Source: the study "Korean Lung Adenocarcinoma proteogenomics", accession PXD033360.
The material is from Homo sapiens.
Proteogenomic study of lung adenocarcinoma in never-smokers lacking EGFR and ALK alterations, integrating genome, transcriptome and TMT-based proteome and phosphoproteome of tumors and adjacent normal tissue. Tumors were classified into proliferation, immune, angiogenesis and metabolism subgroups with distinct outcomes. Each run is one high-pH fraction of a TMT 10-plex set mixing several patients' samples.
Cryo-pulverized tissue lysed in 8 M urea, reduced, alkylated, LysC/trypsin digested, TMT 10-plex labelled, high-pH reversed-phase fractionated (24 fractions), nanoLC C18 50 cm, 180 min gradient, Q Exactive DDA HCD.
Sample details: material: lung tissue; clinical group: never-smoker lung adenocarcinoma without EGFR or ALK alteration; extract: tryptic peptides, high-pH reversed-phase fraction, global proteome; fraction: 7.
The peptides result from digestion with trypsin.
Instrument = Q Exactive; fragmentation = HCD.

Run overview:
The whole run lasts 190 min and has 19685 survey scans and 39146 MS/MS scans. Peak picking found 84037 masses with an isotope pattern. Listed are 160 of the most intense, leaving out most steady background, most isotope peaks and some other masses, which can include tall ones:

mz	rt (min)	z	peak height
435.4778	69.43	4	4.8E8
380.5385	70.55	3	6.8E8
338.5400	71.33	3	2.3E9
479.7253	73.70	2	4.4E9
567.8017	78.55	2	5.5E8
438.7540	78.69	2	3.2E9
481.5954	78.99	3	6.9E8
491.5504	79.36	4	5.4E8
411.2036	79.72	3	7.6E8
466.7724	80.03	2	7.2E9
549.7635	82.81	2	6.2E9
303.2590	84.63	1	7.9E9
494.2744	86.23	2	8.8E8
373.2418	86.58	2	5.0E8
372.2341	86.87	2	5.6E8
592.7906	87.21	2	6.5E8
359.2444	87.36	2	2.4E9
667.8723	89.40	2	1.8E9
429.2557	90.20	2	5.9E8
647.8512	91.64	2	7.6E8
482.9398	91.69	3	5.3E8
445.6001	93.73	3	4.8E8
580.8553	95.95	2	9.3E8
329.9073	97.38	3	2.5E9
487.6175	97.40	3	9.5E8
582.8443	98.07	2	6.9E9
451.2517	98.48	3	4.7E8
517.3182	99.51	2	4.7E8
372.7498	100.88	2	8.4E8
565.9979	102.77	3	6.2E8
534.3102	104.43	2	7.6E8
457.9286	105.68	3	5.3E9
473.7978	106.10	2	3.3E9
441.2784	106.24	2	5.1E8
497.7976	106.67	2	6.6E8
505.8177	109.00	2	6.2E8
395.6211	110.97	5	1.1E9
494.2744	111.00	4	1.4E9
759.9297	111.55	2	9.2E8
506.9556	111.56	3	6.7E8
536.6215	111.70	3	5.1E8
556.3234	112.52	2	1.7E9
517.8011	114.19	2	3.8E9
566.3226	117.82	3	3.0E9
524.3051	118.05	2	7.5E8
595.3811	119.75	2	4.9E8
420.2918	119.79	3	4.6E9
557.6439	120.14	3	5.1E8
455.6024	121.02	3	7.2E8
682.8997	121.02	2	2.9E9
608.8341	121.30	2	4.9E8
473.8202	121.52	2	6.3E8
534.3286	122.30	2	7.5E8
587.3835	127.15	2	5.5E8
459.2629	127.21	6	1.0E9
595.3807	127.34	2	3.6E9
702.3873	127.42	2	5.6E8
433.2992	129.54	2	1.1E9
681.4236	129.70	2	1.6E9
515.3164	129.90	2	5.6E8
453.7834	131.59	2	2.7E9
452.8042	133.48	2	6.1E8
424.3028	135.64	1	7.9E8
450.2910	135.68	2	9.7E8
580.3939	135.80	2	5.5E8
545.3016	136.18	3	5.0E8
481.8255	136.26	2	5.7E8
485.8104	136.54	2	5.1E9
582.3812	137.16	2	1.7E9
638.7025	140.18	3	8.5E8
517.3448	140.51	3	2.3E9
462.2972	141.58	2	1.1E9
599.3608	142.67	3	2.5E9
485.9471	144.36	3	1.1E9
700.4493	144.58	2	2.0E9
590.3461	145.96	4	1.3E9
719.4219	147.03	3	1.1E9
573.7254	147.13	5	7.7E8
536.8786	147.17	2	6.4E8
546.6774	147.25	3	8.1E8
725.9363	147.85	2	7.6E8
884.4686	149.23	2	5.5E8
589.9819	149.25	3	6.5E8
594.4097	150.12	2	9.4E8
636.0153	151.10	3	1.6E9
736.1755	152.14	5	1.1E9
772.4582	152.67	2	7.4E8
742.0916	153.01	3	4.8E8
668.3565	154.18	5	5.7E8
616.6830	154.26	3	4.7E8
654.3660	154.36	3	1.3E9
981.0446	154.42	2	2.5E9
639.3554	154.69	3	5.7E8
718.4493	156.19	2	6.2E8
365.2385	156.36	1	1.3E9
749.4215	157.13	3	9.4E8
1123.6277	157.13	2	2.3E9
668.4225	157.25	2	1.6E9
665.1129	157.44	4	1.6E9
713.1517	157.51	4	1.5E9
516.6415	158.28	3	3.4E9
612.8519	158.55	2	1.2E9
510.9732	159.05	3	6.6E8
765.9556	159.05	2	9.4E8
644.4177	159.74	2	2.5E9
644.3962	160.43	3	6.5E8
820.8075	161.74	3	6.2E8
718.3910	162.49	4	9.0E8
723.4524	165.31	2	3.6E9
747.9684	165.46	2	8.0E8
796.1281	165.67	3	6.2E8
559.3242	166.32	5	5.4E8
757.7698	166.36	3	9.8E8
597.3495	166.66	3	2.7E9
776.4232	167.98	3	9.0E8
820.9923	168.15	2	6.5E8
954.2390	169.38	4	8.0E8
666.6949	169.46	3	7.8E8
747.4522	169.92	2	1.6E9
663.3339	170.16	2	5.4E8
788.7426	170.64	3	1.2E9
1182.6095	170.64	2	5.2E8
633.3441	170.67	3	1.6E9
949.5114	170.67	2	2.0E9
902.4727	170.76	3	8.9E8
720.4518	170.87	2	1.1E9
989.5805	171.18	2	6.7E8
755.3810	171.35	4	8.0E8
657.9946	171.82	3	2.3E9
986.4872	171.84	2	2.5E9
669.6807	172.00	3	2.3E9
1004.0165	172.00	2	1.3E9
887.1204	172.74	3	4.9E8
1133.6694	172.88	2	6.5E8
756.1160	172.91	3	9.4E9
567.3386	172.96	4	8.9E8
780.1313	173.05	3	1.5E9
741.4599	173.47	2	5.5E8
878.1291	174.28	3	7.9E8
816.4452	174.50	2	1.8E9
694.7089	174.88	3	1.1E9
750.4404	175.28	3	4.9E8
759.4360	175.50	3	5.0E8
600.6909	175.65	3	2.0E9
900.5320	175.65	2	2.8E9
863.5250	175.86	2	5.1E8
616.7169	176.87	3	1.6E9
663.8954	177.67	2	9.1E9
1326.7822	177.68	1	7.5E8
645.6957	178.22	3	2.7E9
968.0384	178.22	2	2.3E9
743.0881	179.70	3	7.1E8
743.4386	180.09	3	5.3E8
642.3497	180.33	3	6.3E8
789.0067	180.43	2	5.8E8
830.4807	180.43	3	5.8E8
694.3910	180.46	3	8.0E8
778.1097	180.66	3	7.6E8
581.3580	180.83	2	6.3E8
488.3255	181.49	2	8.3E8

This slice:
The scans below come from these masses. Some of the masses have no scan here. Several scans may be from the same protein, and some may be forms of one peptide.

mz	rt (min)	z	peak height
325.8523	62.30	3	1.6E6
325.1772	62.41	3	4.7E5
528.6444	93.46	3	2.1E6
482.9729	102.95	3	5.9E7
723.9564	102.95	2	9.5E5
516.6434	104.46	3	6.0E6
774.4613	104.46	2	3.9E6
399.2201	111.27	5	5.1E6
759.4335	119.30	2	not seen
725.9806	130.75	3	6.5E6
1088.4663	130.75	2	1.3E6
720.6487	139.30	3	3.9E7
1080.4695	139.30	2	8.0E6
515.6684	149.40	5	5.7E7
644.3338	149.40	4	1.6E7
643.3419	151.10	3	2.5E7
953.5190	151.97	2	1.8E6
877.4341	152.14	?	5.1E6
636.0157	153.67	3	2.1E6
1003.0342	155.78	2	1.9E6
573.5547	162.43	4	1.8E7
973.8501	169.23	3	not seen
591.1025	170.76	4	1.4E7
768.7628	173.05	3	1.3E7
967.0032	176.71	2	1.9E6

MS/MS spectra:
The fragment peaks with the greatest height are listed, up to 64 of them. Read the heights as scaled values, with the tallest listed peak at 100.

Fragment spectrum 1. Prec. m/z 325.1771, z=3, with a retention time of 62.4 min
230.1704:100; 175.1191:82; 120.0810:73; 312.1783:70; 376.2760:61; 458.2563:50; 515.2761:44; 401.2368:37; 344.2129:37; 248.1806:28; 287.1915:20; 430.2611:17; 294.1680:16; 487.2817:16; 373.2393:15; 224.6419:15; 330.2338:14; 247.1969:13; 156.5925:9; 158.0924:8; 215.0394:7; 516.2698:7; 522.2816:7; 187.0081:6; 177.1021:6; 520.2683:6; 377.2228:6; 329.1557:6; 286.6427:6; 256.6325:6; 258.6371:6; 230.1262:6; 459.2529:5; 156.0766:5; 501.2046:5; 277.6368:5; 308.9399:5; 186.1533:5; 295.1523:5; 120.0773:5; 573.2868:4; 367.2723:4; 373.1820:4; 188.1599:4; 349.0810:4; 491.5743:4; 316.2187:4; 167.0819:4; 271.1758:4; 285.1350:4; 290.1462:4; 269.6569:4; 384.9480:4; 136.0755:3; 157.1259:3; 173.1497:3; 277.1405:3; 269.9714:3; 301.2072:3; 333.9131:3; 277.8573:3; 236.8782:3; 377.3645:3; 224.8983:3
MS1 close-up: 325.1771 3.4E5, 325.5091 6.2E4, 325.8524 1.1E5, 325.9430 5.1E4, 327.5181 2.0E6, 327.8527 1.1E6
Fragment assignments: 120.0810 is F immonium; 156.5925 is y(2)++; 158.0924 is y(1)-NH3; 175.1191 is y(1); 230.1262 is y(3)++; 230.1704 is tag ion; 258.6371 is y(4)++; 285.1350 is int FH; 287.1915 is b(1); 294.1680 is y(2)-H2O; 295.1523 is y(2)-NH3; 312.1783 is y(2); 316.2187 is a(2); 344.2129 is b(2); 373.2393 is a(3); 401.2368 is b(3); 430.2611 is a(4); 458.2563 is b(4); 487.2817 is a(5); 515.2761 is b(5); 516.2698 is y(4); 573.2868 is y(5)
Potential peptides:
  [TMT6plex]-GGGGGFHR (0.99)
From: Splicing factor, proline- and glutamine-rich (SFPQ, P23246)

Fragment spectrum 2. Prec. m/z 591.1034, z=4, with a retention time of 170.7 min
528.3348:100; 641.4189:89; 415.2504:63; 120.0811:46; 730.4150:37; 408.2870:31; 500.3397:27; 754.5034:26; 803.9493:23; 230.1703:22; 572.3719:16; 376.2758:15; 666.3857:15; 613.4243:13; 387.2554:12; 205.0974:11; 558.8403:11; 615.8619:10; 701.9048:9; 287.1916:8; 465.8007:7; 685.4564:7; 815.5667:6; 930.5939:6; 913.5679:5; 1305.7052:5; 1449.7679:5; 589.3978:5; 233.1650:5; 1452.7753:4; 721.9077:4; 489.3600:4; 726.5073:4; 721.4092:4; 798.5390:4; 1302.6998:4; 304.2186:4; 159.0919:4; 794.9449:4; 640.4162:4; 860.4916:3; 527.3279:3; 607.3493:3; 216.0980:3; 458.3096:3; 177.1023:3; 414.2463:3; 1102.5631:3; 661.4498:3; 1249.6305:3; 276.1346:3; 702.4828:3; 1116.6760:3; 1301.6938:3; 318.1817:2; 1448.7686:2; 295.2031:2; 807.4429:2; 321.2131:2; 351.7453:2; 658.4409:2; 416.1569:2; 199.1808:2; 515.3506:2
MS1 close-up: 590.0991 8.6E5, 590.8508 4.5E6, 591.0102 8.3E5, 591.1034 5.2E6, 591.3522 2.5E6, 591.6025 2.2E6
Fragment assignments: 120.0811 is F immonium; 159.0919 is W immonium; 177.1023 is int FG-CO; 205.0974 is int FG; 216.0980 is int TN; 230.1703 is tag ion; 276.1346 is int FGA; 287.1916 is b(1); 295.2031 is y(3)++; 318.1817 is int IFG; 351.7453 is y(4)++; 376.2758 is y(1); 387.2554 is a(2); 408.2870 is y(5)++; 415.2504 is b(2); 416.1569 is int NWD; 465.8007 is y(6)++; 500.3397 is a(3); 515.3506 is y(2)-NH3; 528.3348 is b(3); 558.8403 is y(7)++; 572.3719 is y(3)-NH3; 589.3978 is y(3); 607.3493 is y(8)-NH3++; 613.4243 is a(4); 615.8619 is y(8)++; 641.4189 is b(4); 666.3857 is y(9)++; 685.4564 is y(4)-NH3; 701.9048 is y(10)++; 702.4828 is y(4); 721.4092 is y(11)-H2O++; 721.9077 is y(11)-NH3++; 726.5073 is a(5); 730.4150 is y(11)++; 754.5034 is b(5); 794.9449 is y(12)-H2O++; 798.5390 is y(5)-NH3; 803.9493 is y(12)++; 815.5667 is y(5); 860.4916 is y(13)++; 913.5679 is y(6)-NH3; 930.5939 is y(6); 1116.6760 is y(7)
Potential peptides:
  [TMT6plex]-GQLLIFGATNWDLIGRK[TMT6plex] as its M+1 isotope (0.99)
From: Protein RCC2 (RCC2, Q9P258)

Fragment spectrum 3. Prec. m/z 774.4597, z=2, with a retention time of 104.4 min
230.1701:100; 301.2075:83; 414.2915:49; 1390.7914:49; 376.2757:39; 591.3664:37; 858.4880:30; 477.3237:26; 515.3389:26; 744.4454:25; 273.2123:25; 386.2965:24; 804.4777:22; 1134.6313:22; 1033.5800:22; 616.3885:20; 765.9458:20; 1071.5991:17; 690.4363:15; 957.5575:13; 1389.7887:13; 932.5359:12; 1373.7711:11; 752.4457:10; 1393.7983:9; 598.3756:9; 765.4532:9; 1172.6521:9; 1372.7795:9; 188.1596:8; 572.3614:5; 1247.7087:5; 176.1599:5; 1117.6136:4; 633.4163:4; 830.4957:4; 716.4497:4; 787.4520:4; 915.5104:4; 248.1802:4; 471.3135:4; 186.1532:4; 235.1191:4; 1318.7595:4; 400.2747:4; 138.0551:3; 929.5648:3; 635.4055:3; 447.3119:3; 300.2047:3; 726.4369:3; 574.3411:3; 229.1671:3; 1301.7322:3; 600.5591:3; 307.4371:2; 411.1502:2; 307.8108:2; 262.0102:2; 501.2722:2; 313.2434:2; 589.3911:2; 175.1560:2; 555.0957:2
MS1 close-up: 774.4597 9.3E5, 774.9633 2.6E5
Fragment assignments: 230.1701 is tag ion; 273.2123 is a(1); 301.2075 is b(1); 376.2757 is y(1); 386.2965 is a(2); 414.2915 is b(2); 477.3237 is y(2); 515.3389 is b(3); 574.3411 is y(3)-NH3; 591.3664 is y(3); 598.3756 is b(4)-H2O; 616.3885 is b(4); 690.4363 is y(4); 716.4497 is a(5); 726.4369 is b(5)-H2O; 744.4454 is b(5); 765.4532 is prec-H2O++; 765.9458 is prec-NH3++; 787.4520 is y(5)-NH3; 804.4777 is y(5); 830.4957 is a(6); 858.4880 is b(6); 915.5104 is y(6)-NH3; 929.5648 is a(7); 932.5359 is y(6); 957.5575 is b(7); 1033.5800 is y(7); 1071.5991 is b(8); 1117.6136 is y(8)-NH3; 1134.6313 is y(8); 1172.6521 is b(9); 1247.7087 is y(9)
Potential peptides:
  [TMT6plex]-AITTQNVNTK[TMT6plex] (0.99)
From: Mothers against decapentaplegic homolog 3 (SMAD3, P84022)

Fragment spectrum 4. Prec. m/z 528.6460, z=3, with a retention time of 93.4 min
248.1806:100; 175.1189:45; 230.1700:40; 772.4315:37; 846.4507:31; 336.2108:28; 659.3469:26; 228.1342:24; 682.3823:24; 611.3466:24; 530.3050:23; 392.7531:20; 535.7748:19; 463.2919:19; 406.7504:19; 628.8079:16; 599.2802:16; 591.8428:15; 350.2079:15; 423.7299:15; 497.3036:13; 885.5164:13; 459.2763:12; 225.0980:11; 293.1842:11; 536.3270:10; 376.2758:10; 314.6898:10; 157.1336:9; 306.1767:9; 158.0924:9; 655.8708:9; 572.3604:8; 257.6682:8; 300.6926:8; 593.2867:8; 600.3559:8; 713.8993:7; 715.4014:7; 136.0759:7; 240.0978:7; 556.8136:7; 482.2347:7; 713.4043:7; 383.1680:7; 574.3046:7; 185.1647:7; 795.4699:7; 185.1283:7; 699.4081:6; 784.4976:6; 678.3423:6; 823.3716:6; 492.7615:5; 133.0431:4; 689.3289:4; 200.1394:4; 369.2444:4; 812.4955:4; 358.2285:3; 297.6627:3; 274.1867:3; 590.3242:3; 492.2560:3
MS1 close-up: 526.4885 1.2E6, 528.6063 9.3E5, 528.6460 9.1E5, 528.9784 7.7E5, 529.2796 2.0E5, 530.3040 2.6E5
Fragment assignments: 158.0924 is y(1)-NH3; 175.1189 is y(1); 230.1700 is tag ion; 257.6682 is b(2)++; 274.1867 is y(2); 306.1767 is b(3)-NH3++; 314.6898 is b(3)++; 350.2079 is b(4)++; 406.7504 is b(5)++; 463.2919 is b(6)++; 497.3036 is b(2)-NH3; 530.3050 is y(4); 591.8428 is b(8)++; 611.3466 is b(3)-NH3; 655.8708 is b(9)++; 659.3469 is y(5); 682.3823 is b(4)-NH3; 699.4081 is b(4); 772.4315 is y(6); 784.4976 is a(5); 795.4699 is b(5)-NH3; 812.4955 is b(5); 885.5164 is y(7)
Potential peptides:
  [TMT6plex]-RQNALLEQQVR (0.99)
From: Protein max (MAX, P61244)

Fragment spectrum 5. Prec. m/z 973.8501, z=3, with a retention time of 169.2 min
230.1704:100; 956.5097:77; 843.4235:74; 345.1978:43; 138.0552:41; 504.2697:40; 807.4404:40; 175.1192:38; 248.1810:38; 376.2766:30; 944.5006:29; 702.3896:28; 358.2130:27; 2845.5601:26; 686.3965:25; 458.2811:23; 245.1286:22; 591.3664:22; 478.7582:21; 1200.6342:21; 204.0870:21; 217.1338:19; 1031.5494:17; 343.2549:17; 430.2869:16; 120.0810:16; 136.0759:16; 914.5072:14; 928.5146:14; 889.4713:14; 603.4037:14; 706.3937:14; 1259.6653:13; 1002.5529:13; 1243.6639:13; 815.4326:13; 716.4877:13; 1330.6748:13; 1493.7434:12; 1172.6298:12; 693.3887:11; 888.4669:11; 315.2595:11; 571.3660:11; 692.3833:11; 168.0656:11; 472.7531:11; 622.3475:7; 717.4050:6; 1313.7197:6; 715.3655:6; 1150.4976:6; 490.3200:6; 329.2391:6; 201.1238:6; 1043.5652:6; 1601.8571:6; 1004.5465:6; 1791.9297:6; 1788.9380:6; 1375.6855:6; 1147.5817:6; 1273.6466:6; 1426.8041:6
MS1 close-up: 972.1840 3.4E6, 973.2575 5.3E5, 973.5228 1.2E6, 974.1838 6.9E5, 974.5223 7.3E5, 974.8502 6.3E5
Fragment assignments: no assignments
Potential peptides: unassigned

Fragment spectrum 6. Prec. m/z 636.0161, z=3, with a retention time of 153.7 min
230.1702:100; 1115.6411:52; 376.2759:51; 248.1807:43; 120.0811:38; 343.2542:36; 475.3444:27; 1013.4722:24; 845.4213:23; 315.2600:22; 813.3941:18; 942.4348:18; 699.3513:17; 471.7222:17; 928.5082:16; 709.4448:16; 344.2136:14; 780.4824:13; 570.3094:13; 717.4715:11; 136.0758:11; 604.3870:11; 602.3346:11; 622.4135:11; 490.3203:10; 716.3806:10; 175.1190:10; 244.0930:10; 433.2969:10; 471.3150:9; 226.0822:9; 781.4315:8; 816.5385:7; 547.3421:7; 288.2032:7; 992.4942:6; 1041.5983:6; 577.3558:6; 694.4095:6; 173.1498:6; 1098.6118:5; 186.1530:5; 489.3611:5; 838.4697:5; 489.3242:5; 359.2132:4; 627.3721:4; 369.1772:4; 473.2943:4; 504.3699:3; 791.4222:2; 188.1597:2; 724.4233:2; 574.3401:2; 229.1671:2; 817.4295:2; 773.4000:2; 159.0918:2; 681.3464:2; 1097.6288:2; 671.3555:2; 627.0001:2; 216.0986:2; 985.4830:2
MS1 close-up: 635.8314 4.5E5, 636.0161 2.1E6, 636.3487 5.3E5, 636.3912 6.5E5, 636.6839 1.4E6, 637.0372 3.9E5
Fragment assignments: 120.0811 is F immonium; 230.1702 is tag ion; 344.2136 is b(1); 376.2759 is y(1); 475.3444 is y(2); 570.3094 is b(3); 622.4135 is y(3); 671.3555 is a(4); 681.3464 is b(4)-H2O; 699.3513 is b(4); 709.4448 is y(4); 773.4000 is y(12)-NH3++; 780.4824 is y(5); 813.3941 is b(5); 942.4348 is b(6); 985.4830 is a(7); 1013.4722 is b(7)
Potential peptides:
  [TMT6plex]-NPEENEAIASFVK[TMT6plex] (0.99)
From: Pulmonary surfactant-associated protein A2 (SFTPA2, Q8IWL1) (or a close relative)

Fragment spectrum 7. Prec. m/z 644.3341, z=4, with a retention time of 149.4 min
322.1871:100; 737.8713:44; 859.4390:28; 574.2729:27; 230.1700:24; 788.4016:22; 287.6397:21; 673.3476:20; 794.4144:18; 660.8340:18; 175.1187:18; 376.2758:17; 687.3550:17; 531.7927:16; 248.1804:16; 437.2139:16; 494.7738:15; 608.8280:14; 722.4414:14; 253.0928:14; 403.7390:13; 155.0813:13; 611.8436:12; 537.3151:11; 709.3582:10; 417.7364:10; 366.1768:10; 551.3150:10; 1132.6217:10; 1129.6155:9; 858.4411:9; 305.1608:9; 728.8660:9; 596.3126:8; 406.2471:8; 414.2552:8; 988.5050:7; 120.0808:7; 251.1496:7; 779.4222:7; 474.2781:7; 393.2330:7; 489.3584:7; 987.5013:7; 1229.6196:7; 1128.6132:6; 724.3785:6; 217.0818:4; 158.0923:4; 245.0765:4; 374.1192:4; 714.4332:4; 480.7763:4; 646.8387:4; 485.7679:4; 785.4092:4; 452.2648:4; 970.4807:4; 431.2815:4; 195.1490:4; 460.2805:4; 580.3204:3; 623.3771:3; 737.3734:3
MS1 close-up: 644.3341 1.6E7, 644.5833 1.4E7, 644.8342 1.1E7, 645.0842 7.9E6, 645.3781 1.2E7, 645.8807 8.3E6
Fragment assignments: 120.0808 is F immonium; 158.0923 is y(1)-NH3; 175.1187 is y(1); 217.0818 is int DE-CO; 230.1700 is tag ion; 245.0765 is int DE; 251.1496 is int HL; 253.0928 is int HD; 287.6397 is y(4)++; 305.1608 is y(2)-NH3; 322.1871 is y(2); 366.1768 is int HLD; 374.1192 is int DEE; 437.2139 is y(3); 485.7679 is b(8)-H2O++; 494.7738 is b(8)++; 551.3150 is b(9)++; 574.2729 is y(4); 608.8280 is b(10)++; 673.3476 is b(11)++; 687.3550 is y(5); 728.8660 is b(12)-H2O++; 737.8713 is b(12)++; 785.4092 is b(13)-H2O++; 788.4016 is y(6); 794.4144 is b(13)++; 858.4411 is b(14)++; 859.4390 is y(7); 970.4807 is y(8)-NH3; 987.5013 is y(8); 988.5050 is y(8) 13C; 1229.6196 is y(10)
Potential peptides:
  [TMT6plex]-GP[Oxidation]P[Oxidation]GLPAHLDEELQATLHDFR (0.35)
  [TMT6plex]-GPP[Oxidation]GLP[Oxidation]AHLDEELQATLHDFR (0.35)
  something unlisted (0.30)
From: Pulmonary surfactant-associated protein A2 (SFTPA2, Q8IWL1) (or a close relative), if the peptide is right

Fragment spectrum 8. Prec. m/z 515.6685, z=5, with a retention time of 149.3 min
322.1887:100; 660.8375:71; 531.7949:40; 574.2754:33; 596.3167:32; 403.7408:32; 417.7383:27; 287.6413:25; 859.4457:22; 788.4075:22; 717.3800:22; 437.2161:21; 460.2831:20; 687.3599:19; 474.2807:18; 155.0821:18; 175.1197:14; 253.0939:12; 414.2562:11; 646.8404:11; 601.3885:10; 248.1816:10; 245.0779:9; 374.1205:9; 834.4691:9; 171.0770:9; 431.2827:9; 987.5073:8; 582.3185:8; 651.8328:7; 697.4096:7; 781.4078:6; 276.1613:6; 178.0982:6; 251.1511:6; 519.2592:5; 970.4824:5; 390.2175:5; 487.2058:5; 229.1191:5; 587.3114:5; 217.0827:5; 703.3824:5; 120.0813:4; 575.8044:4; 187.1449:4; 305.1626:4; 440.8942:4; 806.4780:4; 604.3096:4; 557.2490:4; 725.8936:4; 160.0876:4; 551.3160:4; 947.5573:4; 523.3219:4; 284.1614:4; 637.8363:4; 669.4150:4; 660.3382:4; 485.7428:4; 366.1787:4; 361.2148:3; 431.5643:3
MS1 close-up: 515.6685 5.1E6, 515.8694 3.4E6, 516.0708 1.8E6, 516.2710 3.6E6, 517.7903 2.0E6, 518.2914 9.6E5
Fragment assignments: 120.0813 is F immonium; 175.1197 is y(1); 284.1614 is int P[Oxidation]GL; 287.6413 is y(4)++; 305.1626 is y(2)-NH3; 322.1887 is y(2); 366.1787 is int HLD; 374.1205 is int DEE; 437.2161 is y(3); 485.7428 is y(8)-NH3++; 487.2058 is int LDEE; 551.3160 is b(9)++; 557.2490 is y(4)-NH3; 574.2754 is y(4); 687.3599 is y(5); 788.4075 is y(6); 859.4457 is y(7); 970.4824 is y(8)-NH3; 987.5073 is y(8)
Potential peptides:
  [TMT6plex]-GP[Oxidation]P[Oxidation]GLPAHLDEELQATLHDFR (0.20)
  [TMT6plex]-GPP[Oxidation]GLP[Oxidation]AHLDEELQATLHDFR (0.20)
  something unlisted (0.60)
From: Pulmonary surfactant-associated protein A2 (SFTPA2, Q8IWL1) (or a close relative), if the peptide is right

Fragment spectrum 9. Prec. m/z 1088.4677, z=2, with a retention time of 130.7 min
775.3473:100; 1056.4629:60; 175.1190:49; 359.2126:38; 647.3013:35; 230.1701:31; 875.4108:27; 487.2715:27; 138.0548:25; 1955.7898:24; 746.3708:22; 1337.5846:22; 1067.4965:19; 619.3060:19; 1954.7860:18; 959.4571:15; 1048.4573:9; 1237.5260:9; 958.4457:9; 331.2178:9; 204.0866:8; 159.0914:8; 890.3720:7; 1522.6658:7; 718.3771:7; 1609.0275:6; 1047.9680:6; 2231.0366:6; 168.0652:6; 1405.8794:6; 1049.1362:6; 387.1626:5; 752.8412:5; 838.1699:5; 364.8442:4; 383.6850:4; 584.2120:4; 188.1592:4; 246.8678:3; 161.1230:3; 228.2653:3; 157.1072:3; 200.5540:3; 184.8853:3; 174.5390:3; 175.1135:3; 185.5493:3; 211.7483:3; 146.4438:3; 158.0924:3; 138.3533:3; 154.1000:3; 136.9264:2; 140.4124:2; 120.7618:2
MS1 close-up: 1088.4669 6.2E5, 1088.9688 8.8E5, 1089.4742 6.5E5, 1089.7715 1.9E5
Fragment assignments: 157.1072 is y(1)-H2O; 158.0924 is y(1)-NH3; 159.0914 is W immonium; 175.1190 is y(1); 230.1701 is tag ion; 331.2178 is a(1); 359.2126 is b(1); 387.1626 is y(3)-NH3; 487.2715 is b(2); 619.3060 is a(3); 647.3013 is b(3); 718.3771 is a(4); 746.3708 is b(4); 775.3473 is y(6); 875.4108 is b(5); 890.3720 is y(7); 958.4457 is b(6)-CH4SO; 1056.4629 is prec-CH4SO++; 1237.5260 is y(10)-CH4SO; 1337.5846 is b(9)-CH4SO; 1522.6658 is b(11)-CH4SO
Potential peptides:
  [TMT6plex]-EQC[Carbamidomethyl]VEM[Oxidation]YTDGQWNDR (0.99)
From: Pulmonary surfactant-associated protein A2 (SFTPA2, Q8IWL1) (or a close relative)

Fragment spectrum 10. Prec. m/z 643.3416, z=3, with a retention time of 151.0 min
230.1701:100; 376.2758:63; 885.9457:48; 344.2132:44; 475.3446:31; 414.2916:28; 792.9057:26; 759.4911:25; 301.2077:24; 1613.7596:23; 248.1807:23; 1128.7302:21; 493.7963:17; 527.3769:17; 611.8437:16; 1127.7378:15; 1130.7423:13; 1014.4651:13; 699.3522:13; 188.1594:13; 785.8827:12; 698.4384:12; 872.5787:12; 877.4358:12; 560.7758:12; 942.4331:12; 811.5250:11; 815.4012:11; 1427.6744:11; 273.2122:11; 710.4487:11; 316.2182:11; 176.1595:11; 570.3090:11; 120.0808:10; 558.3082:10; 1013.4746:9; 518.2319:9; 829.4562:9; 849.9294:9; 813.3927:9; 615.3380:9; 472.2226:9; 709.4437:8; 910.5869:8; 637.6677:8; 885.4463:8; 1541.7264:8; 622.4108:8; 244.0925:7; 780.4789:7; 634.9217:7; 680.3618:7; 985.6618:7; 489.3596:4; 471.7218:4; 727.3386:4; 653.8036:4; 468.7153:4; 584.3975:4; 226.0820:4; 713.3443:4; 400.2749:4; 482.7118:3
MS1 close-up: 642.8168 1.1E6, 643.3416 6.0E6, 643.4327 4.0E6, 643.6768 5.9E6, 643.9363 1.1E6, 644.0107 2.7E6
Fragment assignments: no assignments
Potential peptides: not identified

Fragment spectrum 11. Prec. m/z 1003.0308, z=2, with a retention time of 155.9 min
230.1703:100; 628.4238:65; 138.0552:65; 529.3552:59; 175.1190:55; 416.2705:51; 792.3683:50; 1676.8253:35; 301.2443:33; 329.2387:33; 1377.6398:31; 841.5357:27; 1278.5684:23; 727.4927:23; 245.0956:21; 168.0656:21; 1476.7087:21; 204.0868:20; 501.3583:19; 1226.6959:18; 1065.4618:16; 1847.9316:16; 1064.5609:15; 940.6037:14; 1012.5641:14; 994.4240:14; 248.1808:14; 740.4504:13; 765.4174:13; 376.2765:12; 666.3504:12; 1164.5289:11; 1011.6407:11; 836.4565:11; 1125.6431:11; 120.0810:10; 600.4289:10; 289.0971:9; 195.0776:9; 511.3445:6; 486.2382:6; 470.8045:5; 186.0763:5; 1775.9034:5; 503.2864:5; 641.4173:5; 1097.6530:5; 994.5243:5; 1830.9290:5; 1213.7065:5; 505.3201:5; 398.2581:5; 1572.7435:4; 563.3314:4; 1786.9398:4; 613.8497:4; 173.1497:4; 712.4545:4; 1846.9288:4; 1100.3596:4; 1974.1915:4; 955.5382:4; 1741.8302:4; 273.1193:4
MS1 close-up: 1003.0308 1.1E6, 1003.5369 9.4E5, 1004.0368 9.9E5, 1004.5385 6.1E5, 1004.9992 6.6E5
Fragment assignments: 175.1190 is y(1); 230.1703 is tag ion; 273.1193 is y(2)-NH3; 289.0971 is int C[Carbamidomethyl]Q; 301.2443 is a(1); 329.2387 is b(1); 398.2581 is b(2)-H2O; 416.2705 is b(2); 501.3583 is a(3); 511.3445 is b(3)-H2O; 529.3552 is b(3); 600.4289 is a(4); 628.4238 is b(4); 727.4927 is b(5); 792.3683 is y(6); 841.5357 is b(6); 940.6037 is b(7); 994.4240 is y(8); 994.5243 is prec-NH3++; 1011.6407 is b(8); 1065.4618 is y(9); 1164.5289 is y(10); 1213.7065 is b(10); 1278.5684 is y(11); 1377.6398 is y(12); 1476.7087 is y(13); 1676.8253 is y(15)
Potential peptides:
  [TMT6plex]-VSLVVNVASDC[Carbamidomethyl]QLTDR (0.99)
From: Probable glutathione peroxidase 8 (GPX8, Q8TED1)

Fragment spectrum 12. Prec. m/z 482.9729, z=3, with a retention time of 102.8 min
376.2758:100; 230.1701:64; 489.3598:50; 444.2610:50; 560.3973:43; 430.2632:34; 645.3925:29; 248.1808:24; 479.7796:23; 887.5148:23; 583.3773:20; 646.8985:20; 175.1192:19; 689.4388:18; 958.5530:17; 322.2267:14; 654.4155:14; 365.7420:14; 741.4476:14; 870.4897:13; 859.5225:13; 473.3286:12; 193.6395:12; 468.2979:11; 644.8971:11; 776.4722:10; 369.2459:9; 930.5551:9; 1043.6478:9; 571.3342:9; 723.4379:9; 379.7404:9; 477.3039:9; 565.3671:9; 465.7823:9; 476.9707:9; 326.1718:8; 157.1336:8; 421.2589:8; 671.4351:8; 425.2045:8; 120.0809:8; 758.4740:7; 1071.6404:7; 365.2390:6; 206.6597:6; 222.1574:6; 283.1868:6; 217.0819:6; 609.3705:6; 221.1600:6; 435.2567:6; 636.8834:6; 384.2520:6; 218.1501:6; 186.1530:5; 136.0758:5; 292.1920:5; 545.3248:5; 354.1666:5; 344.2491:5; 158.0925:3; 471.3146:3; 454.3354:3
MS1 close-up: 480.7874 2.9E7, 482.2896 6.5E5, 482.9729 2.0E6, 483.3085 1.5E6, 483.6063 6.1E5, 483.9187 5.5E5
Fragment assignments: 193.6395 is b(1)++; 217.0819 is int SE; 230.1701 is tag ion; 292.1920 is b(3)-NH3++; 376.2758 is y(1); 379.7404 is b(5)++; 435.2567 is b(6)-H2O++; 444.2610 is b(6)++; 476.9707 is prec-H2O+++; 477.3039 is prec-H2O+++ 13C; 479.7796 is b(7)++; 489.3598 is y(2); 560.3973 is y(3); 583.3773 is b(3)-NH3; 654.4155 is b(4)-NH3; 671.4351 is b(4); 689.4388 is y(4); 741.4476 is b(5)-NH3; 758.4740 is b(5); 776.4722 is y(5); 859.5225 is a(6); 870.4897 is b(6)-NH3; 887.5148 is b(6); 930.5551 is y(7)-H2O; 958.5530 is b(7); 1043.6478 is a(8); 1071.6404 is b(8)
Potential peptides:
  [TMT6plex]-RITASEALK[TMT6plex] (0.99)
From: Calcium/calmodulin-dependent protein kinase type II subunit delta (CAMK2D, Q13557)

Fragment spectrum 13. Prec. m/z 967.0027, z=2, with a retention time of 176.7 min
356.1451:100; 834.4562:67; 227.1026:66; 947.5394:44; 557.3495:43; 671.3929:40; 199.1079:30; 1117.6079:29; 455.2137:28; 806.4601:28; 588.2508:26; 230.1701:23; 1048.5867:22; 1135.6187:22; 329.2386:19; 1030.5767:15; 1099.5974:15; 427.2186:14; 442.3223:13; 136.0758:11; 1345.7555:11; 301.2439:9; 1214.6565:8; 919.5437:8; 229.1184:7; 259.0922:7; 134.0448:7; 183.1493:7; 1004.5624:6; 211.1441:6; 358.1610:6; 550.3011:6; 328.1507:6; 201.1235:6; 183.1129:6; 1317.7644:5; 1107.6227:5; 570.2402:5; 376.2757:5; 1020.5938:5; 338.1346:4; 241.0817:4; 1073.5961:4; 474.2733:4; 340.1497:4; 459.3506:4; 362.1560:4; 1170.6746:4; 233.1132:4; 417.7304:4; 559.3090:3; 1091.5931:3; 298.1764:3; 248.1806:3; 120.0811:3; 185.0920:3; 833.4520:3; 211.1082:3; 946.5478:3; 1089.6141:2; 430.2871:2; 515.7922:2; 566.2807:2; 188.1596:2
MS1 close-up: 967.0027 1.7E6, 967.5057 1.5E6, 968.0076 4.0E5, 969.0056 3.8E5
Fragment assignments: 134.0448 is y(1); 136.0758 is Y immonium; 183.1493 is int PL-CO; 185.0920 is int SP; 199.1079 is int PE-CO; 201.1235 is int LD-CO; 211.1441 is int PL; 227.1026 is int PE; 229.1184 is int LD; 230.1701 is tag ion; 233.1132 is y(2); 241.0817 is int EE-H2O; 259.0922 is int EE; 298.1764 is int SPL; 301.2439 is a(1); 329.2386 is b(1); 338.1346 is int PEE-H2O; 340.1497 is int EEV-H2O; 356.1451 is int PEE; 358.1610 is int EEV; 362.1560 is y(3); 442.3223 is b(2); 455.2137 is int PEEV; 557.3495 is b(3); 566.2807 is int PLPEE; 570.2402 is y(5)-H2O; 588.2508 is y(5); 671.3929 is b(4); 806.4601 is a(5); 834.4562 is b(5); 919.5437 is a(6); 947.5394 is b(6); 1020.5938 is a(7); 1030.5767 is b(7)-H2O; 1048.5867 is b(7); 1107.6227 is a(8); 1117.6079 is b(8)-H2O; 1135.6187 is b(8); 1214.6565 is b(9)-H2O; 1317.7644 is a(10); 1345.7555 is b(10)
Potential peptides:
  [TMT6plex]-VLDNYLTSPLPEEVD (0.99)
From: Chloride intracellular channel protein 1 (CLIC1, O00299)

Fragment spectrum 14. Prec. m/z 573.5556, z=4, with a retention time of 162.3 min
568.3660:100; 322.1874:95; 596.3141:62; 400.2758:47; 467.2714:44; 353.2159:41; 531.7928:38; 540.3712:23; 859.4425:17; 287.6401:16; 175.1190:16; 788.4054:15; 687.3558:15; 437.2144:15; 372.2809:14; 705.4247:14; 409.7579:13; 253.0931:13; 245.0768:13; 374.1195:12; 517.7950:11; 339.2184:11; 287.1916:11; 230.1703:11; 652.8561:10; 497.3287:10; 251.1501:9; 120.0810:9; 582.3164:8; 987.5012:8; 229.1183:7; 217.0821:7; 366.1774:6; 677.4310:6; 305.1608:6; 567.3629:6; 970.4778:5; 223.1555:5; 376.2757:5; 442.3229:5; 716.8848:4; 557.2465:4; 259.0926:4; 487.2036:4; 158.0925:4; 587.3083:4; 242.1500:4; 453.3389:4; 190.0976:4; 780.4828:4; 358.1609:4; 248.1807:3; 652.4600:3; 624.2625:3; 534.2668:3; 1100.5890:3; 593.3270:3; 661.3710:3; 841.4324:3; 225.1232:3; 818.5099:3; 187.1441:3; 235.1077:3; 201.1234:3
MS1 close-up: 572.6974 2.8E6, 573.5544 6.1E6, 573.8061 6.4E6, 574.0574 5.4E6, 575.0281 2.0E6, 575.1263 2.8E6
Fragment assignments: 120.0810 is F immonium; 158.0925 is y(1)-NH3; 175.1190 is y(1); 201.1234 is int LD-CO; 217.0821 is int DE-CO; 223.1555 is int HL-CO; 229.1183 is int LD; 230.1703 is tag ion; 242.1500 is int LQ; 245.0768 is int DE; 251.1501 is int HL; 253.0931 is int HD; 259.0926 is int EE; 287.1916 is b(1); 287.6401 is y(4)++; 305.1608 is y(2)-NH3; 322.1874 is y(2); 353.2159 is b(5)++; 358.1609 is int LDE; 366.1774 is int HLD; 372.2809 is a(2); 374.1195 is int DEE; 400.2758 is b(2); 409.7579 is b(6)++; 437.2144 is y(3); 467.2714 is b(7)++; 487.2036 is int LDEE; 497.3287 is b(3); 531.7928 is b(8)++; 534.2668 is int PAHLD; 540.3712 is a(4); 557.2465 is y(4)-NH3; 568.3660 is b(4); 587.3083 is b(9)-H2O++; 596.3141 is b(9)++; 652.8561 is b(10)++; 677.4310 is a(5); 687.3558 is y(5); 705.4247 is b(5); 716.8848 is b(11)++; 788.4054 is y(6); 818.5099 is b(6); 841.4324 is y(7)-H2O; 859.4425 is y(7); 970.4778 is y(8)-NH3; 987.5012 is y(8); 1100.5890 is y(9)
Potential peptides:
  [TMT6plex]-GLPAHLDEELQATLHDFR (0.99)
From: Pulmonary surfactant-associated protein A2 (SFTPA2, Q8IWL1) (or a close relative)

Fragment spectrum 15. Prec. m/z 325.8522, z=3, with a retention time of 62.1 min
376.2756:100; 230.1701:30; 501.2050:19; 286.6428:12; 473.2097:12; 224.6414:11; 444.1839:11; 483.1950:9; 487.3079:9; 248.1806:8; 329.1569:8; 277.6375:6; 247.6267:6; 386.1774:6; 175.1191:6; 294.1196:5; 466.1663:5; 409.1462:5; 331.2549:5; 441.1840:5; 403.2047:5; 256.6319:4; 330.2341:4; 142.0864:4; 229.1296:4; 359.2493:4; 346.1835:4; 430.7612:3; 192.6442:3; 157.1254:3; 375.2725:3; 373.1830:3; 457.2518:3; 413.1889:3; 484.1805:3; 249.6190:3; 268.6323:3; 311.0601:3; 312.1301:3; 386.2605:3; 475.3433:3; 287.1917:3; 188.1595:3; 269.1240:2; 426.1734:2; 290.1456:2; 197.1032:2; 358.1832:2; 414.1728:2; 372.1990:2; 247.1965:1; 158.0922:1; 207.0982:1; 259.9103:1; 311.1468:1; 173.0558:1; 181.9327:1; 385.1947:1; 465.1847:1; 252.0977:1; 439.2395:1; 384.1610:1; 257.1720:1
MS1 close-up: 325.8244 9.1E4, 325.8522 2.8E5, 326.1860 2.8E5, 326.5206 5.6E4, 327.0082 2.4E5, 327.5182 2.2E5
Fragment assignments: 173.0558 is b(2); 230.1701 is tag ion; 311.1468 is b(3)-H2O; 312.1301 is b(3)-NH3; 329.1569 is b(3); 359.2493 is y(1)-NH3; 376.2756 is y(1); 386.1774 is int GRDG; 426.1734 is b(4)-H2O; 430.7612 is y(6)++; 444.1839 is b(4); 473.2097 is a(5); 475.3433 is y(2); 483.1950 is b(5)-H2O; 484.1805 is b(5)-NH3; 501.2050 is b(5)
Potential peptides:
  DGRDGVK[TMT6plex] (0.99)
From: Pulmonary surfactant-associated protein A2 (SFTPA2, Q8IWL1)

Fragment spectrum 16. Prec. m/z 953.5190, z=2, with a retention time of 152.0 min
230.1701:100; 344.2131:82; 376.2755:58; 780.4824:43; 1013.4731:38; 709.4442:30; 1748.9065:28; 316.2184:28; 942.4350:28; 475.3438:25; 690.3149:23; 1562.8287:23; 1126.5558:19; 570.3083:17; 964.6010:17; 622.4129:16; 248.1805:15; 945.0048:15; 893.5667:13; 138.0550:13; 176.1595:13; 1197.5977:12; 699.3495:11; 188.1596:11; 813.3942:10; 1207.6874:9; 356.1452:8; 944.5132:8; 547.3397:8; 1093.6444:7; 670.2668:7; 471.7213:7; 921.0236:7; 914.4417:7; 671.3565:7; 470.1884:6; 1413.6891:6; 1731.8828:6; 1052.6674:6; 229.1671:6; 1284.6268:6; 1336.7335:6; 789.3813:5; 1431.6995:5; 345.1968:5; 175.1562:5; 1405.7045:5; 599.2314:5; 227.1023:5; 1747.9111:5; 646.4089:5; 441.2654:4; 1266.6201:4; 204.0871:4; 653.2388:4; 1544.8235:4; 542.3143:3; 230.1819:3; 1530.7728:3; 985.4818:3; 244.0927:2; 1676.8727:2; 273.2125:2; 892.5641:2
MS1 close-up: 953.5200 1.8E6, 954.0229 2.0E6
The same neutral mass as scan 6, at another charge, but 2 min earlier. Recurring here: that scan's b(5), b(6), b(7), y(1), y(2), y(3), y(4) and y(5).
Fragment assignments: 227.1023 is int PE; 230.1701 is tag ion; 244.0927 is int EN; 316.2184 is a(1); 344.2131 is b(1); 356.1452 is int PEE; 376.2755 is y(1); 441.2654 is b(2); 470.1884 is int PEEN; 475.3438 is y(2); 542.3143 is a(3); 570.3083 is b(3); 599.2314 is int PEENE; 622.4129 is y(3); 670.2668 is int PEENEA; 671.3565 is a(4); 699.3495 is b(4); 709.4442 is y(4); 780.4824 is y(5); 813.3942 is b(5); 893.5667 is y(6); 914.4417 is a(6); 942.4350 is b(6); 944.5132 is prec-H2O++; 945.0048 is prec-NH3++; 964.6010 is y(7); 985.4818 is a(7); 1013.4731 is b(7); 1093.6444 is y(8); 1126.5558 is b(8); 1197.5977 is b(9); 1207.6874 is y(9); 1266.6201 is b(10)-H2O; 1284.6268 is b(10); 1336.7335 is y(10); 1413.6891 is b(11)-H2O; 1431.6995 is b(11); 1530.7728 is b(12); 1544.8235 is y(12)-H2O; 1562.8287 is y(12)
Potential peptides:
  [TMT6plex]-NPEENEAIASFVK[TMT6plex] (0.99)
From: Pulmonary surfactant-associated protein A2 (SFTPA2, Q8IWL1) (or a close relative)

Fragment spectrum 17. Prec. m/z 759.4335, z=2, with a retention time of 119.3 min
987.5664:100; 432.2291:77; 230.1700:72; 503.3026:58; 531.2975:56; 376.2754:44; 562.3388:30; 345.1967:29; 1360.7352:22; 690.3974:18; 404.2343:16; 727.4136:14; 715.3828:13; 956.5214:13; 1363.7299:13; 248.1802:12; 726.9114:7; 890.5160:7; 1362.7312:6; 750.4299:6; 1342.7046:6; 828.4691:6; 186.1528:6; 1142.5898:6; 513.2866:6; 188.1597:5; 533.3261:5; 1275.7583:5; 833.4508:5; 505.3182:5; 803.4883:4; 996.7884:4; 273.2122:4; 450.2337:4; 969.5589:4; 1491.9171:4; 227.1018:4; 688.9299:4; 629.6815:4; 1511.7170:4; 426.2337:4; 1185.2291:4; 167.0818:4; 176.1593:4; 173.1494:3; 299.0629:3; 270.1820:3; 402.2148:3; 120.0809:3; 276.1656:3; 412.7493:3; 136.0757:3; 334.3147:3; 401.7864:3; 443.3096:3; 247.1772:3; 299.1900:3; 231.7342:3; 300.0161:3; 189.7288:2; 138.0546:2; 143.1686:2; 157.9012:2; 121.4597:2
Fragment assignments: 230.1700 is tag ion; 345.1967 is b(1); 376.2754 is y(1); 404.2343 is a(2); 426.2337 is int PSLQ; 432.2291 is b(2); 503.3026 is a(3); 505.3182 is y(2); 513.2866 is b(3)-H2O; 531.2975 is b(3); 562.3388 is y(3); 690.3974 is y(4); 715.3828 is b(5); 750.4299 is prec-H2O++; 803.4883 is y(5); 828.4691 is b(6); 890.5160 is y(6); 956.5214 is b(7); 969.5589 is y(7)-H2O; 987.5664 is y(7); 1142.5898 is b(9)
Potential peptides:
  [TMT6plex]-DSVPSLQGEK[TMT6plex] (0.99)
From: Protein max (MAX, P61244)

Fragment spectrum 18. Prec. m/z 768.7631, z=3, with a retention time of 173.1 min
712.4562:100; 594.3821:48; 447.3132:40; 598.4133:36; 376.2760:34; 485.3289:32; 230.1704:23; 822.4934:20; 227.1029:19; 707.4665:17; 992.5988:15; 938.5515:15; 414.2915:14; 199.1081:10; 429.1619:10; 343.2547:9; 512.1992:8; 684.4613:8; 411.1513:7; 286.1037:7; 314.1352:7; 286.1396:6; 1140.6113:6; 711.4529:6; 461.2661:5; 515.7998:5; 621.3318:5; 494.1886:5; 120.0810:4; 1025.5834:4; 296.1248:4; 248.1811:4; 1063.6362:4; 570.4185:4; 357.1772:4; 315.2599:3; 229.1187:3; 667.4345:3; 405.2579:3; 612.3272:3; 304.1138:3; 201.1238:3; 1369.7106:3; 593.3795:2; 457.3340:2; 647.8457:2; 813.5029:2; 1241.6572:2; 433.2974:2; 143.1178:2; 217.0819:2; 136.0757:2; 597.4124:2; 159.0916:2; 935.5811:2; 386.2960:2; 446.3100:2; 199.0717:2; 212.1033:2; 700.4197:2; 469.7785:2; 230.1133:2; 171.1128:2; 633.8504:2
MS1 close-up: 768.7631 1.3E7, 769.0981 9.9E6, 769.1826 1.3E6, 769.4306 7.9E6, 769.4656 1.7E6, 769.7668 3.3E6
Fragment assignments: 120.0810 is F immonium; 143.1178 is int GL-CO; 171.1128 is int GL; 199.0717 is int ES-H2O; 199.1081 is int PE-CO; 201.1238 is int LD-CO; 212.1033 is int NP; 217.0819 is int ES; 227.1029 is int PE; 229.1187 is int LD; 230.1133 is int TAG; 230.1704 is tag ion; 286.1037 is int SN[Deamidated]T-H2O; 286.1396 is int GLD; 296.1248 is int PES-H2O; 304.1138 is int SN[Deamidated]T; 314.1352 is int PES; 315.2599 is a(1); 343.2547 is b(1); 357.1772 is int AGLD; 376.2760 is y(1); 386.2960 is a(2); 414.2915 is b(2); 429.1619 is int PESN[Deamidated]; 447.3132 is y(2); 457.3340 is a(3); 485.3289 is b(3); 570.4185 is a(4); 594.3821 is y(3); 598.4133 is b(4); 684.4613 is a(5); 707.4665 is y(4); 712.4562 is b(5); 822.4934 is y(5); 935.5811 is y(6); 938.5515 is b(7); 992.5988 is y(7); 1025.5834 is b(8); 1063.6362 is y(8); 1140.6113 is b(9); 1241.6572 is b(10); 1369.7106 is b(12)
Potential peptides:
  [TMT6plex]-LAALNPESN[Deamidated]TAGLDIFAK[TMT6plex] (0.99)
From: Chloride intracellular channel protein 1 (CLIC1, O00299)

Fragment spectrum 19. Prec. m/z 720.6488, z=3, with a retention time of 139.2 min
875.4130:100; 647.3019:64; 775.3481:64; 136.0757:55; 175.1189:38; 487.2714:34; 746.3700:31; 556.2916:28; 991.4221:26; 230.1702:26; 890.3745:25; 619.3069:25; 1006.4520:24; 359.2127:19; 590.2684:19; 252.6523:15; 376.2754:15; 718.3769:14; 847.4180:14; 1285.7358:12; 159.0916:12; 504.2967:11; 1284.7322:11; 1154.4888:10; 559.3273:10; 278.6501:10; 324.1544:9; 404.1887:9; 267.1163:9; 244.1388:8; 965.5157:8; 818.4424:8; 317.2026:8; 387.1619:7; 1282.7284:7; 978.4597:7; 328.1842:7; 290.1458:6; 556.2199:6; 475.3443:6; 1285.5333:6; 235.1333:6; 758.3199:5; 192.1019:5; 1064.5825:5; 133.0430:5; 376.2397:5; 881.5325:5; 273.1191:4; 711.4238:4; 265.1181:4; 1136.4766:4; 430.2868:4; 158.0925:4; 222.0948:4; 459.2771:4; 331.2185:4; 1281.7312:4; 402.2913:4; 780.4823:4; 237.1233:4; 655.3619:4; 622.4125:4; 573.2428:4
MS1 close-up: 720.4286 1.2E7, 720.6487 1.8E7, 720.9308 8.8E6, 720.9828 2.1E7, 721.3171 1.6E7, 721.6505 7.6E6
Against scan 9, the neutral mass is about 16.00 Da lighter. Shared peaks include that scan's b(1), b(2), b(3), b(4), b(5), y(1), y(6) and y(7).
Fragment assignments: 133.0430 is C(cam) immonium; 136.0757 is Y immonium; 158.0925 is y(1)-NH3; 159.0916 is W immonium; 175.1189 is y(1); 230.1702 is tag ion; 237.1233 is int YT-CO; 265.1181 is int YT; 273.1191 is y(2)-NH3; 290.1458 is y(2); 331.2185 is a(1); 359.2127 is b(1); 387.1619 is y(3)-NH3; 404.1887 is y(3); 459.2771 is a(2); 487.2714 is b(2); 573.2428 is y(4)-NH3; 590.2684 is y(4); 619.3069 is a(3); 647.3019 is b(3); 718.3769 is a(4); 746.3700 is b(4); 758.3199 is y(6)-NH3; 775.3481 is y(6); 847.4180 is a(5); 875.4130 is b(5); 890.3745 is y(7); 978.4597 is a(6); 991.4221 is y(8); 1006.4520 is b(6); 1136.4766 is y(9)-H2O; 1154.4888 is y(9); 1285.5333 is y(10)
Potential peptides:
  [TMT6plex]-EQC[Carbamidomethyl]VEMYTDGQWNDR (0.99)
From: Pulmonary surfactant-associated protein A2 (SFTPA2, Q8IWL1) (or a close relative)

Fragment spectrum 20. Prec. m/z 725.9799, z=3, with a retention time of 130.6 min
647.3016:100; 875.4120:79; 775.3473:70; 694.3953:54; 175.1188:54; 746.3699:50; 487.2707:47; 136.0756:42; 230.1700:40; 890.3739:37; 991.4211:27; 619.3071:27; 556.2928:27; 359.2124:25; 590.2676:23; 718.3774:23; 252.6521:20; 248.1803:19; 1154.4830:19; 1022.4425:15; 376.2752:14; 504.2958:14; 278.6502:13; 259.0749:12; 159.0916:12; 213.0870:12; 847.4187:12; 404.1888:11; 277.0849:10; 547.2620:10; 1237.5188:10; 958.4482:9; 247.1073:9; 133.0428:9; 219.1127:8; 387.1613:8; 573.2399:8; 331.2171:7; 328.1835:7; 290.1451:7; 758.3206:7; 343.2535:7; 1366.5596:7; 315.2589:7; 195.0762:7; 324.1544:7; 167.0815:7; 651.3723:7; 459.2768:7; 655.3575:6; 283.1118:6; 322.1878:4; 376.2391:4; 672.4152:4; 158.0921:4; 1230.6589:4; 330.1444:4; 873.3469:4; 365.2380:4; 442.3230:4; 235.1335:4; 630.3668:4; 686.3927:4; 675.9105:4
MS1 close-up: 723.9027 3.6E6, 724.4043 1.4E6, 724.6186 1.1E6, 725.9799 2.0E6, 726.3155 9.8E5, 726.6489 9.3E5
The same neutral mass as scan 9, at another charge and at about the same time. Shared peaks include that scan's b(1), b(2), b(3), b(4), b(5), y(1), y(6) and y(7).
Fragment assignments: 133.0428 is C(cam) immonium; 136.0756 is Y immonium; 158.0921 is y(1)-NH3; 159.0916 is W immonium; 175.1188 is y(1); 230.1700 is tag ion; 259.0749 is int EM[Oxidation]-H2O; 277.0849 is int EM[Oxidation]; 290.1451 is y(2); 331.2171 is a(1); 359.2124 is b(1); 387.1613 is y(3)-NH3; 404.1888 is y(3); 459.2768 is a(2); 487.2707 is b(2); 573.2399 is y(4)-NH3; 590.2676 is y(4); 619.3071 is a(3); 647.3016 is b(3); 718.3774 is a(4); 746.3699 is b(4); 758.3206 is y(6)-NH3; 775.3473 is y(6); 847.4187 is a(5); 873.3469 is y(7)-NH3; 875.4120 is b(5); 890.3739 is y(7); 958.4482 is b(6)-CH4SO; 991.4211 is y(8); 1022.4425 is b(6); 1154.4830 is y(9); 1237.5188 is y(10)-CH4SO; 1366.5596 is y(11)-CH4SO
Potential peptides:
  [TMT6plex]-EQC[Carbamidomethyl]VEM[Oxidation]YTDGQWNDR (0.99)
From: Pulmonary surfactant-associated protein A2 (SFTPA2, Q8IWL1) (or a close relative)

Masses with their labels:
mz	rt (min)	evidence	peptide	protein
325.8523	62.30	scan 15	DGRDGVK[TMT6plex]	SFTPA2
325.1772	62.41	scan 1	[TMT6plex]-GGGGGFHR	SFPQ
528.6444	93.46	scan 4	[TMT6plex]-RQNALLEQQVR	MAX
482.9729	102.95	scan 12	[TMT6plex]-RITASEALK[TMT6plex]	CAMK2D
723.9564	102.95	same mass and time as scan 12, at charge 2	[TMT6plex]-RITASEALK[TMT6plex]	CAMK2D
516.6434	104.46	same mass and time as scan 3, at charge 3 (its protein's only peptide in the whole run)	[TMT6plex]-AITTQNVNTK[TMT6plex]	SMAD3 (rests on one peptide)
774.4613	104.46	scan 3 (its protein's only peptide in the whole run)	[TMT6plex]-AITTQNVNTK[TMT6plex]	SMAD3 (rests on one peptide)
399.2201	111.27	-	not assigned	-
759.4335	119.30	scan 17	[TMT6plex]-DSVPSLQGEK[TMT6plex]	MAX
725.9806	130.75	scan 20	[TMT6plex]-EQC[Carbamidomethyl]VEM[Oxidation]YTDGQWNDR	SFTPA2 (or a close relative)
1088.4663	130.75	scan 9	[TMT6plex]-EQC[Carbamidomethyl]VEM[Oxidation]YTDGQWNDR	SFTPA2 (or a close relative)
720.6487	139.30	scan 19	[TMT6plex]-EQC[Carbamidomethyl]VEMYTDGQWNDR	SFTPA2 (or a close relative)
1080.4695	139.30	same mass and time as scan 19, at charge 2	[TMT6plex]-EQC[Carbamidomethyl]VEMYTDGQWNDR	SFTPA2 (or a close relative)
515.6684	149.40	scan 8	[TMT6plex]-GP[Oxidation]P[Oxidation]GLPAHLDEELQATLHDFR (only a guess)	SFTPA2 (or a close relative), if the peptide is right
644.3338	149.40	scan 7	[TMT6plex]-GP[Oxidation]P[Oxidation]GLPAHLDEELQATLHDFR (only a guess)	SFTPA2 (or a close relative), if the peptide is right
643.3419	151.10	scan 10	not assigned	-
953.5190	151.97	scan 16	[TMT6plex]-NPEENEAIASFVK[TMT6plex]	SFTPA2 (or a close relative)
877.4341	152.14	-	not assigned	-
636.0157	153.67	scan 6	[TMT6plex]-NPEENEAIASFVK[TMT6plex]	SFTPA2 (or a close relative)
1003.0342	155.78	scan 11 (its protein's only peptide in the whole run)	[TMT6plex]-VSLVVNVASDC[Carbamidomethyl]QLTDR	GPX8 (rests on one peptide)
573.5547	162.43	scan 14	[TMT6plex]-GLPAHLDEELQATLHDFR	SFTPA2 (or a close relative)
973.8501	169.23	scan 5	not assigned	-
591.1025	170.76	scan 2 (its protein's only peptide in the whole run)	[TMT6plex]-GQLLIFGATNWDLIGRK[TMT6plex] as its M+1 isotope	RCC2 (rests on one peptide)
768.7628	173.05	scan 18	[TMT6plex]-LAALNPESN[Deamidated]TAGLDIFAK[TMT6plex]	CLIC1
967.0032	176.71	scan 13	[TMT6plex]-VLDNYLTSPLPEEVD	CLIC1

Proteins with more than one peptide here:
- Scans 4 and 17: 2 peptides of Protein max (MAX, P61244). These scans cover residues 48-57 and 90-100 of its 160 residues.
- Scans 6, 9, 14, 15, 16, 19 and 20: 4 peptides of Pulmonary surfactant-associated protein A2 (SFTPA2, Q8IWL1). These scans cover residues 45-51, 98-115, 167-179 and 222-236 of its 248 residues. 3 of the peptides could also come from a close relative. Scans 7 and 8 may belong here too.
- Scans 13 and 18: 2 peptides of Chloride intracellular channel protein 1 (CLIC1, O00299). These scans cover residues 96-113 and 139-153 of its 241 residues.